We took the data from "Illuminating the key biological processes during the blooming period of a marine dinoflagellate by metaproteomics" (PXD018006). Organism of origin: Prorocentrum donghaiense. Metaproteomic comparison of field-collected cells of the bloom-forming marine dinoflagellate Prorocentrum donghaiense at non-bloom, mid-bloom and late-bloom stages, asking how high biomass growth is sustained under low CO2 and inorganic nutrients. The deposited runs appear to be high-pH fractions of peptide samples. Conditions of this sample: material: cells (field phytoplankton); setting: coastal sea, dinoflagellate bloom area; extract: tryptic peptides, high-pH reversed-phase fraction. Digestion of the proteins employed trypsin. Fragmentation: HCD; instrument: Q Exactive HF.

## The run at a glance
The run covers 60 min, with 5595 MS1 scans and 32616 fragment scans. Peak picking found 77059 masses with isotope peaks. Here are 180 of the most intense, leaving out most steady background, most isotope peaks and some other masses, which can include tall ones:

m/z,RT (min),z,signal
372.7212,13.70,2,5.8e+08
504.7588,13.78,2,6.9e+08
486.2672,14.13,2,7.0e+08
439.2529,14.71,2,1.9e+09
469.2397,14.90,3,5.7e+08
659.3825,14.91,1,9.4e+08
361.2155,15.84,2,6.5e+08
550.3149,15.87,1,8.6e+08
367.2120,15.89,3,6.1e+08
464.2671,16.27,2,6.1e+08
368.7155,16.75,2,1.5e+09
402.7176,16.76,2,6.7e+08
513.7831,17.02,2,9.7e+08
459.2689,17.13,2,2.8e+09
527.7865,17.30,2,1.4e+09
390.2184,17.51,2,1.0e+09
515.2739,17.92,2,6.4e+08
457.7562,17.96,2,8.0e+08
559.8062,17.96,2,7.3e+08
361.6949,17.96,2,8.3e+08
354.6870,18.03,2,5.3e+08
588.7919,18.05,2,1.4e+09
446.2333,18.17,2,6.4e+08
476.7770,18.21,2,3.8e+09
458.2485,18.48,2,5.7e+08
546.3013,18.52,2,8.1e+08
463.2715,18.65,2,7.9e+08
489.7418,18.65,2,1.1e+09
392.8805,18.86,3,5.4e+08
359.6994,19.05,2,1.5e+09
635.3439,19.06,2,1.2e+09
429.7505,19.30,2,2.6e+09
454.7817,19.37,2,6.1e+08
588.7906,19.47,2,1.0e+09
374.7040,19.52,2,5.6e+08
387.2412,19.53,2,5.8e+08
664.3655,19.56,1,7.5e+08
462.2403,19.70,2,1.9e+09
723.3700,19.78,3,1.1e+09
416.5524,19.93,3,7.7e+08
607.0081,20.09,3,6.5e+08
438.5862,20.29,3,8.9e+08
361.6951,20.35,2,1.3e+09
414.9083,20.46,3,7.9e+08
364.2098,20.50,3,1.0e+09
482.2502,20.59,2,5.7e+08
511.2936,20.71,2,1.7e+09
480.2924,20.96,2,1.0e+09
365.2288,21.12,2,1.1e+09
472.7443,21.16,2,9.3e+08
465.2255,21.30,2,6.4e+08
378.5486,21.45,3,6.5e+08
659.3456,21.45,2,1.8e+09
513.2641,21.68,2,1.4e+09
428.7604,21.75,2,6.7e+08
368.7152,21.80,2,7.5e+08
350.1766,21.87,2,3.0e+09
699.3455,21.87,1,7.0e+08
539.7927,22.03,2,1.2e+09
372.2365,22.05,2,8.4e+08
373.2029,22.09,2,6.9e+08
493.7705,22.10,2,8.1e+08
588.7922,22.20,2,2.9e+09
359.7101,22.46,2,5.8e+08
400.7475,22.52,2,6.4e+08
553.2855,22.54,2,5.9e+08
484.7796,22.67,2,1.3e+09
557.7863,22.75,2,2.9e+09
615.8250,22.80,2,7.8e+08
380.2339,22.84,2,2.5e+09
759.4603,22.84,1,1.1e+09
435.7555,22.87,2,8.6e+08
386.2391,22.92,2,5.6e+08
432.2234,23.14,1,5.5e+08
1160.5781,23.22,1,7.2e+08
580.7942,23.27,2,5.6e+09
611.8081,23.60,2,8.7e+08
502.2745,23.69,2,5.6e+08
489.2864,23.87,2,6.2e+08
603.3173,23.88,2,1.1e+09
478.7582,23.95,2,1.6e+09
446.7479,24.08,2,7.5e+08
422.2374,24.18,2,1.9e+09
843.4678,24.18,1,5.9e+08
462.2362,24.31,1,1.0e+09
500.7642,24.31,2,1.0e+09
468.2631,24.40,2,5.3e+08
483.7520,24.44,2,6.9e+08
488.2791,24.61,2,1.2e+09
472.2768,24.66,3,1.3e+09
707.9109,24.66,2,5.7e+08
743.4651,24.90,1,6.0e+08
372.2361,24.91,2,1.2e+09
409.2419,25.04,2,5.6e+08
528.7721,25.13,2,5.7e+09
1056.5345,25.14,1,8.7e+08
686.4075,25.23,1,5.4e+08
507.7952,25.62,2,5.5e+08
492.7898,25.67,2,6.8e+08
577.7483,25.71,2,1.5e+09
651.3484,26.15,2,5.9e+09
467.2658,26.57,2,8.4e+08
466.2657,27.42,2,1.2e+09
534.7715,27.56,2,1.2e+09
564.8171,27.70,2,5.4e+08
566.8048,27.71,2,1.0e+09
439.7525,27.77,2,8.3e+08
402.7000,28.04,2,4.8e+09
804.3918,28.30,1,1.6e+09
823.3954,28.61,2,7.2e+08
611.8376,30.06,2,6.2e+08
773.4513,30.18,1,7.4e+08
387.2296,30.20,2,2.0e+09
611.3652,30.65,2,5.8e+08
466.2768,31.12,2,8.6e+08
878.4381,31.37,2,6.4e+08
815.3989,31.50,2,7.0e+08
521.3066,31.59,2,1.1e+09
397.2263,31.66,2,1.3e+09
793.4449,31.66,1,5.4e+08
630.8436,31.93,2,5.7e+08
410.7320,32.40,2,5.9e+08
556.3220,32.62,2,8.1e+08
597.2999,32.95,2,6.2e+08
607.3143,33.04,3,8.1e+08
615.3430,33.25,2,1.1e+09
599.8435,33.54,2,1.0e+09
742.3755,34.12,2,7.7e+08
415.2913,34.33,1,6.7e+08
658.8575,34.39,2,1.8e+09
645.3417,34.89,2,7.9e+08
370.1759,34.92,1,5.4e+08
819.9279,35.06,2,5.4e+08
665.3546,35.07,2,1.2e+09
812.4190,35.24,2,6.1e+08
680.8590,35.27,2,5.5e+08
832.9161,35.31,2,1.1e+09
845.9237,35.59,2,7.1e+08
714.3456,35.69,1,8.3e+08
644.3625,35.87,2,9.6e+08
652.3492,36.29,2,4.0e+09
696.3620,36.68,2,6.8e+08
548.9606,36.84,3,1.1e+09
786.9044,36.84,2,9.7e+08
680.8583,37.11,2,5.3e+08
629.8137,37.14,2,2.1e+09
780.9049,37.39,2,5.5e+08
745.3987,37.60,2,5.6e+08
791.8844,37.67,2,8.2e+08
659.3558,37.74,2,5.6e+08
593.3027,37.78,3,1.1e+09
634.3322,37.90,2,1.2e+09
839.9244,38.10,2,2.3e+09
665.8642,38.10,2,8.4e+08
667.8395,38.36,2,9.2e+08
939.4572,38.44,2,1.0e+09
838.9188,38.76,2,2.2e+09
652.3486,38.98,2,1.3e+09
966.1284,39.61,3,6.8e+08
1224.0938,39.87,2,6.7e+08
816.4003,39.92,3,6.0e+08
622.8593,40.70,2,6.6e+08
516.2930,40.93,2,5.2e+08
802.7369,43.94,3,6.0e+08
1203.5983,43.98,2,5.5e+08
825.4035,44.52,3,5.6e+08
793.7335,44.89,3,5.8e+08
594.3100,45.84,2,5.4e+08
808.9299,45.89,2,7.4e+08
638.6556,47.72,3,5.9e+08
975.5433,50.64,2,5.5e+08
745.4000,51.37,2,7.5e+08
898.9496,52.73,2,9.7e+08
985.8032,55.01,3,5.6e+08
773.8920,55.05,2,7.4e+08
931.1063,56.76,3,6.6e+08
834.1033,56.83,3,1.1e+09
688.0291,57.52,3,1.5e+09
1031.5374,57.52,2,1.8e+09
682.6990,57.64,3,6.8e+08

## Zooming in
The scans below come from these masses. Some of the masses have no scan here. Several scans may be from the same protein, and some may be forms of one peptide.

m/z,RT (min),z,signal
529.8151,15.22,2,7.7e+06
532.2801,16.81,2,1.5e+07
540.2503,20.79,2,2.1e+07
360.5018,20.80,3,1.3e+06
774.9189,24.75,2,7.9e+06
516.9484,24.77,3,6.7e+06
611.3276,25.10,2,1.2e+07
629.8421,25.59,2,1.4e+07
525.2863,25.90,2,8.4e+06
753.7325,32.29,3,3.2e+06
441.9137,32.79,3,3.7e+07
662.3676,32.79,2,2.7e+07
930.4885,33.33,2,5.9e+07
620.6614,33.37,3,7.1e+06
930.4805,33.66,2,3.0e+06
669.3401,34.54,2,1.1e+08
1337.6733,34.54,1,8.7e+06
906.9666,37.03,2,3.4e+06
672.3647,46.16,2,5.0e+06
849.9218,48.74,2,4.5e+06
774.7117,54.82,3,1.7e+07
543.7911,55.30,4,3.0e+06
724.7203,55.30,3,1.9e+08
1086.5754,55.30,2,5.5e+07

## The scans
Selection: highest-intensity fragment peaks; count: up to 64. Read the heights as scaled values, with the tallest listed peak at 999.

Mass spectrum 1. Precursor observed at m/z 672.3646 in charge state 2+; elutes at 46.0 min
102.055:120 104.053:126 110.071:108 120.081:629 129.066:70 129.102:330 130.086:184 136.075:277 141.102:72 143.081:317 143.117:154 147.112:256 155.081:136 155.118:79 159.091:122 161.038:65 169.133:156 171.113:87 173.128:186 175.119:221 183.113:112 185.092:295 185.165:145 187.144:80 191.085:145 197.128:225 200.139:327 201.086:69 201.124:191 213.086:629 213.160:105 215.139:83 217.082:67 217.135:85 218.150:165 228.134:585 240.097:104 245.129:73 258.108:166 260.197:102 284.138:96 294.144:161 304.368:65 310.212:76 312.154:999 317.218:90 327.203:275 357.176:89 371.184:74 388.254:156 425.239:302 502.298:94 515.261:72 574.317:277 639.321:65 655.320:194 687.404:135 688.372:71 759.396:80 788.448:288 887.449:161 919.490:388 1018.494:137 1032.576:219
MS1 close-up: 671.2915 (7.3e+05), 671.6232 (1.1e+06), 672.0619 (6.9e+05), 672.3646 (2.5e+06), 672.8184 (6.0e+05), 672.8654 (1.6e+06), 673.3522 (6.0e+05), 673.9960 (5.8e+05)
Annotated peaks:
102.055	E immonium
104.053	M immonium
129.102	y1-H2O
130.086	y1-NH3
143.117	IG-CO internal
147.112	y1
169.133	PV-CO internal
171.113	IG internal
185.092	a2
185.165	VL-CO internal
187.144	TI-CO internal
197.128	PV internal
200.139	y2-H2O
201.086	EA internal
201.124	y2-NH3
213.086	b2
213.160	VL internal
215.139	TI internal
217.135	LM-CO internal
218.150	y2
240.097	GEA-H2O internal
245.129	LM internal
258.108	GEA internal
294.144	b3-H2O
310.212	PVL internal
312.154	b3
317.218	y3
357.176	GEAV internal
388.254	y4
425.239	b4
574.317	y6
639.321	b6-H2O
687.404	y7
788.448	y8
919.490	y9
1032.576	y10
Suggested sequence: DPVLMTIGEAVAK (99%)
Protein: glycine--tRNA ligase (PCOR1329_LOCUS71304, A0ABN9WWQ2, Prorocentrum cordatum)

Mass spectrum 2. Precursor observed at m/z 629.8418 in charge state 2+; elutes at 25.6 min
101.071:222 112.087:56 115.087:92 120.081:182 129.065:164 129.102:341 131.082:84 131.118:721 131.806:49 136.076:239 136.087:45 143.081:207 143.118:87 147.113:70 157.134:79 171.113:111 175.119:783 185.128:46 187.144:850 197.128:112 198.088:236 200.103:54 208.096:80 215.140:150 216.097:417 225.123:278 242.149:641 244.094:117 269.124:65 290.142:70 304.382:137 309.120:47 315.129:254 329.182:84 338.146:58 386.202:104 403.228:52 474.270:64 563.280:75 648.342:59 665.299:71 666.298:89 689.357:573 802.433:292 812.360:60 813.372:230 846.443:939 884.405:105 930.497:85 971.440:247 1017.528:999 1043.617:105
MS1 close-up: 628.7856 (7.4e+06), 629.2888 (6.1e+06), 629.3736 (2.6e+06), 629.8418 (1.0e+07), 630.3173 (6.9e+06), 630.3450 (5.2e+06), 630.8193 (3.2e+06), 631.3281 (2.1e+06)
Annotated peaks:
101.071	Q immonium
112.087	R-NH3 immonium
175.119	y1
225.123	b2-NH3
242.149	b2
290.142	y2
329.182	b3
386.202	y3-NH3
403.228	y3
474.270	y4
689.357	y6
802.433	y7
930.497	y8
1017.528	y9
Suggested sequence: LQSQISQALDR (99%)
Protein: Intraflagellar transport protein 57 homolog (PCOR1329_LOCUS35671, A0ABN9T549, Prorocentrum cordatum)

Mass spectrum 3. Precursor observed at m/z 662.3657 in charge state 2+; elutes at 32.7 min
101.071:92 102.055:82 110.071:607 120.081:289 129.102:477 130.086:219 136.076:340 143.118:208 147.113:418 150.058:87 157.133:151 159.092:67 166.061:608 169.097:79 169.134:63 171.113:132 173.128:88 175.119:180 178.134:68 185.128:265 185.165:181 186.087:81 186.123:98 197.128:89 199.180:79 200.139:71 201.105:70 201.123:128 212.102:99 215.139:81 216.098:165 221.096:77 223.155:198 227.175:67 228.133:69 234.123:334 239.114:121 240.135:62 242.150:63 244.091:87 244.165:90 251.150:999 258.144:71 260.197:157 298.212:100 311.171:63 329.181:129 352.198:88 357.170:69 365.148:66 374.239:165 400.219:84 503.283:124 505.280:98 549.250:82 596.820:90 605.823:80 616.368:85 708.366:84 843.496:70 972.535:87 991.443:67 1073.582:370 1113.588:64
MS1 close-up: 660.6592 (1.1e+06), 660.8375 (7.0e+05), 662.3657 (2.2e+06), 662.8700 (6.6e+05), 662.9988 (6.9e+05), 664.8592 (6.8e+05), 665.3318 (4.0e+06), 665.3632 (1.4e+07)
Annotated peaks:
102.055	E immonium
110.071	H immonium
129.102	y1-H2O
130.086	y1-NH3
147.113	y1
223.155	a2
251.150	b2
260.197	y2
352.198	b3
374.239	y3
503.283	y4
596.820	y10-H2O 2+
605.823	y10 2+
616.368	y5
708.366	b6
843.496	y7
972.535	y8
1073.582	y9
Suggested sequence: LHTENLLENLK (99%)
Protein: Coiled-coil domain-containing protein 153 (PCOR1329_LOCUS8532, A0ABN9Q3R9, Prorocentrum cordatum)

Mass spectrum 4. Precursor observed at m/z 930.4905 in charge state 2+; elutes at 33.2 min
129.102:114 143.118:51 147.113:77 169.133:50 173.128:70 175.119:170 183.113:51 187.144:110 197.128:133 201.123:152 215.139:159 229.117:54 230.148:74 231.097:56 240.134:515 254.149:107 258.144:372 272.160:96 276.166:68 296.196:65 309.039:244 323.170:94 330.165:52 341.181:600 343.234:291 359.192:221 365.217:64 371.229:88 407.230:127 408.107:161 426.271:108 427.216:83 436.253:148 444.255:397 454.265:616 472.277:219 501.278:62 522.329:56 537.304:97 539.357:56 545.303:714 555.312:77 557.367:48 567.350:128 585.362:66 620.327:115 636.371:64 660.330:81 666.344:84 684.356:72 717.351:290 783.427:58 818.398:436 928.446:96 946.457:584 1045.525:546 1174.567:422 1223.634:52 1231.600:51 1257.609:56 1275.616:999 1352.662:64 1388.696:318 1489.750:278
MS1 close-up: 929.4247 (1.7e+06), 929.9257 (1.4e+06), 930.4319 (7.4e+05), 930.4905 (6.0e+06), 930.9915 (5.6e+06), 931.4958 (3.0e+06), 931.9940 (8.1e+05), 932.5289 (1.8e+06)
Annotated peaks:
173.128	a2
175.119	y1
183.113	b2-H2O
187.144	LT-CO internal
197.128	LT-H2O internal
201.123	b2
215.139	LT internal
229.117	EV internal
230.148	a3
231.097	TE internal
240.134	b3-H2O
254.149	GLT-H2O internal
258.144	b3
272.160	GLT internal
276.166	y2
330.165	TEV internal
343.234	a4
359.192	SGLT internal
371.229	b4
444.255	y4
454.265	b5-H2O
472.277	b5
545.303	y5
557.367	a6
567.350	b6-H2O
585.362	b6
660.330	y6
717.351	y7
818.398	y8
928.446	y9-H2O
946.457	y9
1045.525	y10
1174.567	y11
1257.609	y12-H2O
1275.616	y12
1388.696	y13
1489.750	y14
Suggested sequence: ISGLTITEVQTGDTPATR (99%)
Protein: S1 motif domain-containing protein (PCOR1329_LOCUS21746, A0ABN9RL47, Prorocentrum cordatum)

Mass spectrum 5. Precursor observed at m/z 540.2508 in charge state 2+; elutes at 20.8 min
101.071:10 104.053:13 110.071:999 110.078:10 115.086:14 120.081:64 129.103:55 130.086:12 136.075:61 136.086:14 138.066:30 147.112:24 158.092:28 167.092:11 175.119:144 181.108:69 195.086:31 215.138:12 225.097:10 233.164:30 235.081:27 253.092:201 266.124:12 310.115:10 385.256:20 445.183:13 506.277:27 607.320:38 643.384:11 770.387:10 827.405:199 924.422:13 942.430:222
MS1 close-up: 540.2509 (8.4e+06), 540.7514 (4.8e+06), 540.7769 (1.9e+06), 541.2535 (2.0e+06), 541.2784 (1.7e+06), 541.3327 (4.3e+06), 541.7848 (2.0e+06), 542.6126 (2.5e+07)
Annotated peaks:
104.053	M immonium
110.071	H immonium
136.075	Y immonium
158.092	y1-NH3
175.119	y1
225.097	a2
235.081	b2-H2O
253.092	b2
310.115	b3
506.277	y4
607.320	y5
770.387	y6
827.405	y7
924.422	y8-H2O
942.430	y8
Suggested sequence: HDGYTSLMR (99%)
Protein: glycine--tRNA ligase (PCOR1329_LOCUS71304, A0ABN9WWQ2, Prorocentrum cordatum)

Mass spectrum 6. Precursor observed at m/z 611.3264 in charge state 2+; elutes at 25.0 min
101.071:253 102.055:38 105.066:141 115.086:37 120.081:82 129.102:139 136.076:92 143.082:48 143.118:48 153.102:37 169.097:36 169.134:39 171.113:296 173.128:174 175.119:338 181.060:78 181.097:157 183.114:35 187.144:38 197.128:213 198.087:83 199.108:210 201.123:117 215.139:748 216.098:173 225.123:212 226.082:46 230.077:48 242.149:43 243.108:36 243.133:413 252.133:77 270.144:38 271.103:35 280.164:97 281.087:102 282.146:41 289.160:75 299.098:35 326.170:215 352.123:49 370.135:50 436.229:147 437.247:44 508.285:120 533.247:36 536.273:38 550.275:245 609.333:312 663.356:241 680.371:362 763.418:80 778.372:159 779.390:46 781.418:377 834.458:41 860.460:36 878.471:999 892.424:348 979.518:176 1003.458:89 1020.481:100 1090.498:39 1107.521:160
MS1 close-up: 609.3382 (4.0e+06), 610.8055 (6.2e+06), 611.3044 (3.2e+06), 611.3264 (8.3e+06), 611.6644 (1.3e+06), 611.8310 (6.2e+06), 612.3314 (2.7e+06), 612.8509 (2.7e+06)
Annotated peaks:
102.055	a1
136.076	Y immonium
171.113	TP-CO internal
175.119	y1
181.097	TP-H2O internal
199.108	TP internal
215.139	a2
225.123	b2-H2O
243.133	b2
252.133	PTA-H2O internal
270.144	PTA internal
326.170	b3-H2O
437.247	y3
508.285	y4
609.333	y5
680.371	y6
781.418	y7
860.460	y8-H2O
878.471	y8
979.518	y9
Suggested sequence: ELTPTATAYVR (99%)
Protein: MGS-like domain-containing protein (PCOR1329_LOCUS47688, A0ABN9UFV4, Prorocentrum cordatum)

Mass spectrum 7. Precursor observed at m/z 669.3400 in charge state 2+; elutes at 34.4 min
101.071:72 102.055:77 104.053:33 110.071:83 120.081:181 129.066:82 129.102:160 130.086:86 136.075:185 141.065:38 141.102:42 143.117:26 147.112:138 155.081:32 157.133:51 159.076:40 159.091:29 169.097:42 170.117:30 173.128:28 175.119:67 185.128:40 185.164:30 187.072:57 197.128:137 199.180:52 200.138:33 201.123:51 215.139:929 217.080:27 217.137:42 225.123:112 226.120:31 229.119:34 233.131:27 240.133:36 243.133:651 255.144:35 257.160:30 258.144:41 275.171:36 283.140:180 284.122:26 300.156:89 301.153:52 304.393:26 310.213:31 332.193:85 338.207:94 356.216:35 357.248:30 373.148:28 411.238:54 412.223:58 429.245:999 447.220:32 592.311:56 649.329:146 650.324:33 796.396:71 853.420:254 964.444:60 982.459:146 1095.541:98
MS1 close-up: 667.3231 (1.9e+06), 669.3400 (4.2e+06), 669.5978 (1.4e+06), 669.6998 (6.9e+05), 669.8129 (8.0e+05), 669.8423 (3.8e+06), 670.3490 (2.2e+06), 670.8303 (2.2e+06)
Annotated peaks:
101.071	Q immonium
102.055	a1
120.081	F immonium
129.102	y1-H2O
130.086	y1-NH3
136.075	Y immonium
147.112	y1
155.081	PG internal
159.076	EG-CO internal
187.072	EG internal
215.139	a2
225.123	b2-H2O
243.133	b2
257.160	y2-H2O
258.144	y2-NH3
275.171	y2
283.140	PGQ internal
300.156	IEG internal
332.193	y3
338.207	b3-H2O
356.216	b3
412.223	y4-NH3
429.245	y4
447.220	IEGF internal
592.311	y5
649.329	y6
796.396	y7
853.420	y8
964.444	y9-H2O
982.459	y9
1095.541	y10
Suggested sequence: EIIEGFGYPGQK (99%)
Protein: Uncharacterized protein (PCOR1329_LOCUS60788, A0ABN9VTZ3, Prorocentrum cordatum)

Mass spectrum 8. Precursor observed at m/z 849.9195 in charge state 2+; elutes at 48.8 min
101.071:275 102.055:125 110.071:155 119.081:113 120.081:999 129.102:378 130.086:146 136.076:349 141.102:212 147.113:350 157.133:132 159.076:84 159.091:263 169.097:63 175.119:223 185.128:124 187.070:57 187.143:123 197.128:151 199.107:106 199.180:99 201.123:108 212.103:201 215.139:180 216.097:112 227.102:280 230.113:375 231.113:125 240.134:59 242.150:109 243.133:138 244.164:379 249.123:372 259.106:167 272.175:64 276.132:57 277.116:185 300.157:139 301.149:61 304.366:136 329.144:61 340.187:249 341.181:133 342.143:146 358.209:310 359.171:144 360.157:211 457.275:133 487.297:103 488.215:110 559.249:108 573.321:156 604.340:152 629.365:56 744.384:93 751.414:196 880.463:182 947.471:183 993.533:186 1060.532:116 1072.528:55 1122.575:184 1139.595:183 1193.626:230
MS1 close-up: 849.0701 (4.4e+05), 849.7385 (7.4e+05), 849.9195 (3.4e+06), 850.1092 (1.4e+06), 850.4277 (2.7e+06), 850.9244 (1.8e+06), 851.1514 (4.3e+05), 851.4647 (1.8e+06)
Annotated peaks:
101.071	Q immonium
102.055	a1
120.081	F immonium
129.102	y1-H2O
130.086	y1-NH3
147.113	y1
212.103	NP internal
215.139	EI-CO internal
230.113	TQ internal
243.133	EI internal
244.164	y2
249.123	a2
259.106	b2-H2O
277.116	b2
301.149	TQA internal
329.144	QAE internal
341.181	y3-NH3
358.209	y3
360.157	b3-H2O
457.275	y4
488.215	b4-H2O
559.249	b5-H2O
604.340	y5
751.414	y6
880.463	y7
993.533	y8
1122.575	y9
1193.626	y10
Suggested sequence: EFTQAEIEFFVNPK (99%)
Protein: glycine--tRNA ligase (PCOR1329_LOCUS71304, A0ABN9WWQ2, Prorocentrum cordatum)

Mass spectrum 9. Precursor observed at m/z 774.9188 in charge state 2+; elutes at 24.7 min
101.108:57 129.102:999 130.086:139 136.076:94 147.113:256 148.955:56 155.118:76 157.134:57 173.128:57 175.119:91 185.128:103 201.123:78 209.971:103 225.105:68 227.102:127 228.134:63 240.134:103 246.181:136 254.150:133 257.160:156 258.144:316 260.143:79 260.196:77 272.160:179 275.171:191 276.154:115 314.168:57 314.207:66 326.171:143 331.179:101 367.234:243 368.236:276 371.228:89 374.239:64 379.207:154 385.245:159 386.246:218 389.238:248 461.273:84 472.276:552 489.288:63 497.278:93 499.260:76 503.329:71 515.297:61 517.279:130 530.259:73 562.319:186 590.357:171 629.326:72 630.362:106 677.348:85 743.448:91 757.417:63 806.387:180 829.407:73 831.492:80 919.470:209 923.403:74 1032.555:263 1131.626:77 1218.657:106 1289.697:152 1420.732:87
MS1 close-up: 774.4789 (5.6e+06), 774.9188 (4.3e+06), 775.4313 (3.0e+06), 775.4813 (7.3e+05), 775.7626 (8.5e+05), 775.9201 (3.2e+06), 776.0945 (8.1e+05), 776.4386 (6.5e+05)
Annotated peaks:
101.108	a1
129.102	y1-H2O
130.086	y1-NH3
147.113	y1
257.160	y2-H2O
258.144	y2-NH3
260.143	b2
275.171	y2
331.179	b3
371.228	ASVL internal
374.239	y3
461.273	y4
489.288	a5
517.279	b5
562.319	y5
629.326	b12-NH3 2+
630.362	b6
677.348	y6
743.448	b7
806.387	y7
919.470	y8
1032.555	y9
1131.626	y10
1218.657	y11
1289.697	y12
1420.732	y13
Suggested sequence: KMASVLIEDTSVQK (99%)
Protein: Proteasome alpha-type subunits domain-containing protein (PCOR1329_LOCUS17979, A0ABN9R682, Prorocentrum cordatum)

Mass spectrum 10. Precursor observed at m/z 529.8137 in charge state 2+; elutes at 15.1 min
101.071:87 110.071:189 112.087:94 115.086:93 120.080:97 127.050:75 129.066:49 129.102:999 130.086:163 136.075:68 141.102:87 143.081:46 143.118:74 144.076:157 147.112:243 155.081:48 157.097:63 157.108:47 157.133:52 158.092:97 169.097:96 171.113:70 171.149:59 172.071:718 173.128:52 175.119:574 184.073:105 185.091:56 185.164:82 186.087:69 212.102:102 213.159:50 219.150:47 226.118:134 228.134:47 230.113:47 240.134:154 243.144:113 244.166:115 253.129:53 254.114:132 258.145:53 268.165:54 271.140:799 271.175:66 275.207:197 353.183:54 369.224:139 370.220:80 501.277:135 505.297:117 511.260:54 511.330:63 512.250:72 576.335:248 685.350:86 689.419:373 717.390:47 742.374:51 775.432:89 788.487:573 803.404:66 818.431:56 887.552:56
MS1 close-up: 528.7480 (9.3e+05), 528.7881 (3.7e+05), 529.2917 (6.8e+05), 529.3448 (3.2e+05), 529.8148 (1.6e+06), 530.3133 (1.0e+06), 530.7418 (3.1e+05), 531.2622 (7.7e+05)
Annotated peaks:
129.102	y1-H2O
130.086	y1-NH3
144.076	a2
147.112	y1
157.097	GV internal
172.071	b2
185.164	VL-CO internal
213.159	VL internal
240.134	EK-H2O internal
243.144	a3
253.129	b3-H2O
254.114	b3-NH3
258.145	EK internal
271.140	b3
275.207	y2
353.183	b4-NH3
505.297	y4
576.335	y5
689.419	y6
788.487	y7
887.552	y8
Suggested sequence: NGVVLATEKK (99%)
Protein: Proteasome alpha-type subunits domain-containing protein (PCOR1329_LOCUS17979, A0ABN9R682, Prorocentrum cordatum)

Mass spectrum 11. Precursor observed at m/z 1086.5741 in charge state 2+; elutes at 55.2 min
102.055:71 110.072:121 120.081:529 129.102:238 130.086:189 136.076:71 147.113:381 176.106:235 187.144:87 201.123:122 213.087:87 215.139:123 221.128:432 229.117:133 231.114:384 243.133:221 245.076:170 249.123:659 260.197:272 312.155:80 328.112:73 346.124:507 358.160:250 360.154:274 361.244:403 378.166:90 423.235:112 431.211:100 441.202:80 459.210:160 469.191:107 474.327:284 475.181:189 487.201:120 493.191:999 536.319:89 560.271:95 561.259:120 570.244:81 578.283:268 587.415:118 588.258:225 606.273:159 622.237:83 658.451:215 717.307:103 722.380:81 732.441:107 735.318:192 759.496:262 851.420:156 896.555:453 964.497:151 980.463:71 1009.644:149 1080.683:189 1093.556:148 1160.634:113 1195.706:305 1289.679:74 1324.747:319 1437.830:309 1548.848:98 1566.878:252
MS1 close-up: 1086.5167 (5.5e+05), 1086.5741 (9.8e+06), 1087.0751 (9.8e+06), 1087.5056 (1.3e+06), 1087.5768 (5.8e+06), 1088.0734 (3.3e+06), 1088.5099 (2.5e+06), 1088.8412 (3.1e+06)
Annotated peaks:
102.055	E immonium
110.072	H immonium
120.081	F immonium
129.102	y1-H2O
130.086	y1-NH3
147.113	y1
187.144	LT-CO internal
201.123	DI-CO internal
215.139	LT internal
221.128	a2
229.117	DI internal
231.114	b2-H2O
243.133	IE internal
245.076	ED internal
249.123	b2
260.197	y2
328.112	TED-H2O internal
346.124	TED internal
358.160	EDI internal
360.154	b3-H2O
361.244	y3
378.166	b3
423.235	AIHT internal
459.210	TEDI internal
474.327	y4
475.181	b4-H2O
487.201	EDIE internal
493.191	b4
578.283	a5
587.415	y5
606.273	b5
658.451	y6
717.307	b6-H2O
735.318	b6
759.496	y7
896.555	y8
1009.644	y9
1080.683	y10
1195.706	y11
1324.747	y12
1437.830	y13
1548.848	y14-H2O
1566.878	y14
Suggested sequence: FTEDIELEDAIHTAILTLK (99%)
Protein: Proteasome alpha-type subunits domain-containing protein (PCOR1329_LOCUS17979, A0ABN9R682, Prorocentrum cordatum)

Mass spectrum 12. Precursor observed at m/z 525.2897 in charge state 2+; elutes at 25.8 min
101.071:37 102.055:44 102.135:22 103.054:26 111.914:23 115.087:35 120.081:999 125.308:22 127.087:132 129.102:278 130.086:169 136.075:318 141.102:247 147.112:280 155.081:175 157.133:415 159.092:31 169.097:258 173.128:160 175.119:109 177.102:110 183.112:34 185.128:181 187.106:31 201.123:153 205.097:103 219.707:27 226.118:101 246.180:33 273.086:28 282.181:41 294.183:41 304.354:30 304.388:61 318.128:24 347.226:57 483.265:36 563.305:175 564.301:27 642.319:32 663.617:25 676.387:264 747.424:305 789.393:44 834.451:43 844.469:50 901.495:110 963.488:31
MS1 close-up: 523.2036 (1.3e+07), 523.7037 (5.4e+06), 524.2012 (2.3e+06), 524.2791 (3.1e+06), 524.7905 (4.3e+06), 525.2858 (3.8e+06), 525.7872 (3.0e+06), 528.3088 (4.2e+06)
Annotated peaks:
102.055	E immonium
120.081	F immonium
127.087	GP-CO internal
129.102	y1-H2O
130.086	y1-NH3
141.102	PA-CO internal
147.112	y1
155.081	GP internal
157.133	AL-CO internal
169.097	PA internal
173.128	LS-CO internal
177.102	a2
183.112	LS-H2O internal
185.128	AL internal
201.123	LS internal
205.097	b2
226.118	GPA internal
246.180	y2
282.181	PAL internal
318.128	SET internal
347.226	y3
563.305	y5
676.387	y6
747.424	y7
844.469	y8
901.495	y9
Suggested sequence: FGPALSETVK at M+1 (99%)
Protein: Uncharacterized protein (PCOR1329_LOCUS15299, A0ABN9QY62, Prorocentrum cordatum)

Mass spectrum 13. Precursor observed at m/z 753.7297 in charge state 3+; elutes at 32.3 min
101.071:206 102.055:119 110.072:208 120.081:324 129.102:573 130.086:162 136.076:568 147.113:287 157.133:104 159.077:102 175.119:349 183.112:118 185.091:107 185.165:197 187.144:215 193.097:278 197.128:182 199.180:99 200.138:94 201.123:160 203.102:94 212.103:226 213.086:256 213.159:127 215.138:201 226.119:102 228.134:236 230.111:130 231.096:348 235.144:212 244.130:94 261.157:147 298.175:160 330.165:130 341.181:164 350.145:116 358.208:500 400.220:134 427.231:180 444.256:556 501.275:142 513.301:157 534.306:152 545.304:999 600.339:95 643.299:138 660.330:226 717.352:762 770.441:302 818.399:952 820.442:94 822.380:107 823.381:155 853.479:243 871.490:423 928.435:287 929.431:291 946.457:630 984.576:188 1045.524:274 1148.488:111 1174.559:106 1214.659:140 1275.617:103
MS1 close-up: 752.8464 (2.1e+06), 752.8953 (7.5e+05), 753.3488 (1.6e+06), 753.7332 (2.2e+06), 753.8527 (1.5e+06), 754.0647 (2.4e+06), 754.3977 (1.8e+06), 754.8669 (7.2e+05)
Against scan 4, this peptide measures about 399.20 Da heavier. Shared peaks include scan 4's y5, y6, y7, y8, y9, y10, y11 and y12. Shifted by that mass: scan 4's b4 to 770.441 (b8 here), b5 to 871.490 (b9 here), b6 to 984.576 (b10 here).
Annotated peaks:
101.071	Q immonium
102.055	E immonium
129.102	a2
159.077	TG internal
175.119	y1
183.112	IS-H2O internal
187.144	LT-CO internal
197.128	LT-H2O internal
200.138	VQ-CO internal
201.123	IS internal
203.102	TE-CO internal
212.103	QT-H2O internal
213.086	TE-H2O internal
215.138	LT internal
228.134	VQ internal
230.111	QT internal
231.096	TE internal
244.130	a3
330.165	TEV internal
400.220	b4
427.231	y4-NH3
444.256	y4
513.301	b5
534.306	b11-H2O 2+
545.304	y5
600.339	b6
643.299	y6-NH3
660.330	y6
717.352	y7
770.441	b8
818.399	y8
853.479	b9-H2O
871.490	b9
929.431	y9-NH3
946.457	y9
984.576	b10
1045.524	y10
1174.559	y11
1214.659	b12
1275.617	y12
Suggested sequence: VGDKISGLTITEVQTGDTPATR (99%)
Protein: S1 motif domain-containing protein (PCOR1329_LOCUS21746, A0ABN9RL47, Prorocentrum cordatum)

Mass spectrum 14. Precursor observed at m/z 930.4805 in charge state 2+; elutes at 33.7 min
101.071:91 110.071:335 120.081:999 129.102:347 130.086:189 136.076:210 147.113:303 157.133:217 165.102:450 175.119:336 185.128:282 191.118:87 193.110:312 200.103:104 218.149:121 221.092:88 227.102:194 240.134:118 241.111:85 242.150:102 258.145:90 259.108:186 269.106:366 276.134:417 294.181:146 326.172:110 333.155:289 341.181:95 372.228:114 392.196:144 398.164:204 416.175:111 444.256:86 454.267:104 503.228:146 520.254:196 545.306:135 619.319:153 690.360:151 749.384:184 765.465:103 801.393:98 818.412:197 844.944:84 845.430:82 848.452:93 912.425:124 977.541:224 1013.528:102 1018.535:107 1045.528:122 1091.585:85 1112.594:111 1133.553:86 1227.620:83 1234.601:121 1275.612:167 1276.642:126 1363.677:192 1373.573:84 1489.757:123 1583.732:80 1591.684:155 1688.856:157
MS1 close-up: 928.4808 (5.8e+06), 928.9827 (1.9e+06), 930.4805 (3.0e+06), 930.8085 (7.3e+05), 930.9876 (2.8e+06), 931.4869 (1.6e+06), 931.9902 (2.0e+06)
Same precursor as scan 4 and at about the same time. Shared peaks include scan 4's b3, y1, y4, y5, y8, y10, y12 and y14.
Annotated peaks:
101.071	Q immonium
175.119	y1
240.134	b3-H2O
258.145	b3
444.256	y4
454.267	b5-H2O
545.306	y5
818.412	y8
1045.528	y10
1275.612	y12
1489.757	y14
Suggested sequence: ISGLTITEVQTGDTPATR (90%)
Protein: S1 motif domain-containing protein (PCOR1329_LOCUS21746, A0ABN9RL47, Prorocentrum cordatum)

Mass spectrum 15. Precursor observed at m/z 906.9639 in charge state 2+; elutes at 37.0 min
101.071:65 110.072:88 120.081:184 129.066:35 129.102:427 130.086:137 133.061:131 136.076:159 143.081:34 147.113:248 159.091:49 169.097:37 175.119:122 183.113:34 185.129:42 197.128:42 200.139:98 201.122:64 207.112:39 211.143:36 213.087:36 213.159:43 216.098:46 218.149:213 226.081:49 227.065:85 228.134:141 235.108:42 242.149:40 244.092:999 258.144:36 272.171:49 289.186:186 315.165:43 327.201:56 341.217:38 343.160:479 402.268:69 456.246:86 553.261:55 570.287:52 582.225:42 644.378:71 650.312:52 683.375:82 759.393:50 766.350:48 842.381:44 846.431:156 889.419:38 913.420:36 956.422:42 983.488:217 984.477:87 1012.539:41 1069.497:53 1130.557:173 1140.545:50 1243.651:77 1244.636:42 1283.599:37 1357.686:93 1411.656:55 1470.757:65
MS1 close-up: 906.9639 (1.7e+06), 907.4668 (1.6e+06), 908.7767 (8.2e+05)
Annotated peaks:
101.071	Q immonium
110.072	H immonium
120.081	F immonium
129.102	y1-H2O
130.086	y1-NH3
143.081	AA internal
147.113	y1
185.129	LA internal
200.139	y2-H2O
201.122	y2-NH3
213.159	VL internal
216.098	a2
218.149	y2
226.081	b2-H2O
227.065	b2-NH3
228.134	QV internal
242.149	QL internal
244.092	b2
289.186	y3
315.165	a3
327.201	VLN internal
341.217	QVL internal
343.160	b3
402.268	y4
456.246	b4
553.261	b5-NH3
570.287	b5
644.378	y6
683.375	b6
759.393	y7
846.431	y8
983.488	y9
1130.557	y10
1243.651	y11
1283.599	b11
1357.686	y12
1411.656	b12
1470.757	y13
Suggested sequence: DQVLNLFHSDNQLAAK (99%)
Protein: glycine--tRNA ligase (PCOR1329_LOCUS71304, A0ABN9WWQ2, Prorocentrum cordatum)

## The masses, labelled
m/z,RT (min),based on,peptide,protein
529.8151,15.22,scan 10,NGVVLATEKK,Proteasome alpha-type subunits domain-containing protein (A0ABN9R682)
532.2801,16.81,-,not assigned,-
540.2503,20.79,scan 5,HDGYTSLMR,glycine--tRNA ligase (A0ABN9WWQ2)
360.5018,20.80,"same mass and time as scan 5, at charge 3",HDGYTSLMR,glycine--tRNA ligase (A0ABN9WWQ2)
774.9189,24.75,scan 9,KMASVLIEDTSVQK,Proteasome alpha-type subunits domain-containing protein (A0ABN9R682)
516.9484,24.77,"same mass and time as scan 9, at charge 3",KMASVLIEDTSVQK,Proteasome alpha-type subunits domain-containing protein (A0ABN9R682)
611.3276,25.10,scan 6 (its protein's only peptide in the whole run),ELTPTATAYVR,MGS-like domain-containing protein (A0ABN9UFV4) (rests on one peptide)
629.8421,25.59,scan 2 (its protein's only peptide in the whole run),LQSQISQALDR,Intraflagellar transport protein 57 homolog (A0ABN9T549) (rests on one peptide)
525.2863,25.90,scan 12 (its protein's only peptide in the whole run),FGPALSETVK at M+1,Uncharacterized protein (A0ABN9QY62) (rests on one peptide)
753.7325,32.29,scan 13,VGDKISGLTITEVQTGDTPATR,S1 motif domain-containing protein (A0ABN9RL47)
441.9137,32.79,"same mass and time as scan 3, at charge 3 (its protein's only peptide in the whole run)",LHTENLLENLK,Coiled-coil domain-containing protein 153 (A0ABN9Q3R9) (rests on one peptide)
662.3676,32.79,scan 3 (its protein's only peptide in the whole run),LHTENLLENLK,Coiled-coil domain-containing protein 153 (A0ABN9Q3R9) (rests on one peptide)
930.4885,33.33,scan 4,ISGLTITEVQTGDTPATR,S1 motif domain-containing protein (A0ABN9RL47)
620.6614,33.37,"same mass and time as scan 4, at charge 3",ISGLTITEVQTGDTPATR,S1 motif domain-containing protein (A0ABN9RL47)
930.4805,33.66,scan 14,ISGLTITEVQTGDTPATR,S1 motif domain-containing protein (A0ABN9RL47)
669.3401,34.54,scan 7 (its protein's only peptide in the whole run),EIIEGFGYPGQK,Uncharacterized protein (A0ABN9VTZ3) (rests on one peptide)
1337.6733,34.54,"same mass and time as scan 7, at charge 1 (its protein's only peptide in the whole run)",EIIEGFGYPGQK,Uncharacterized protein (A0ABN9VTZ3) (rests on one peptide)
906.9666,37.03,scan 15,DQVLNLFHSDNQLAAK,glycine--tRNA ligase (A0ABN9WWQ2)
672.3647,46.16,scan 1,DPVLMTIGEAVAK,glycine--tRNA ligase (A0ABN9WWQ2)
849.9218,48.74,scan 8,EFTQAEIEFFVNPK,glycine--tRNA ligase (A0ABN9WWQ2)
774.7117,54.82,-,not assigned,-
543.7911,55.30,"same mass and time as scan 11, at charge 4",FTEDIELEDAIHTAILTLK,Proteasome alpha-type subunits domain-containing protein (A0ABN9R682)
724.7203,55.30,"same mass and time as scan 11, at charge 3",FTEDIELEDAIHTAILTLK,Proteasome alpha-type subunits domain-containing protein (A0ABN9R682)
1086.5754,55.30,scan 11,FTEDIELEDAIHTAILTLK,Proteasome alpha-type subunits domain-containing protein (A0ABN9R682)

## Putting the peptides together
- Scans 1, 5, 8 and 15: 4 peptides of glycine--tRNA ligase (PCOR1329_LOCUS71304, A0ABN9WWQ2, Prorocentrum cordatum). These scans cover residues 65-78, 90-118 and 354-362 of its 473 residues.
- Scans 4, 13 and 14: 2 peptides of S1 motif domain-containing protein (PCOR1329_LOCUS21746, A0ABN9RL47, Prorocentrum cordatum). These scans cover residues 164-185 of its 926 residues.
- Scans 9, 10 and 11: 3 peptides of Proteasome alpha-type subunits domain-containing protein (PCOR1329_LOCUS17979, A0ABN9R682, Prorocentrum cordatum). These scans cover residues 106-128 and 242-260 of its 299 residues.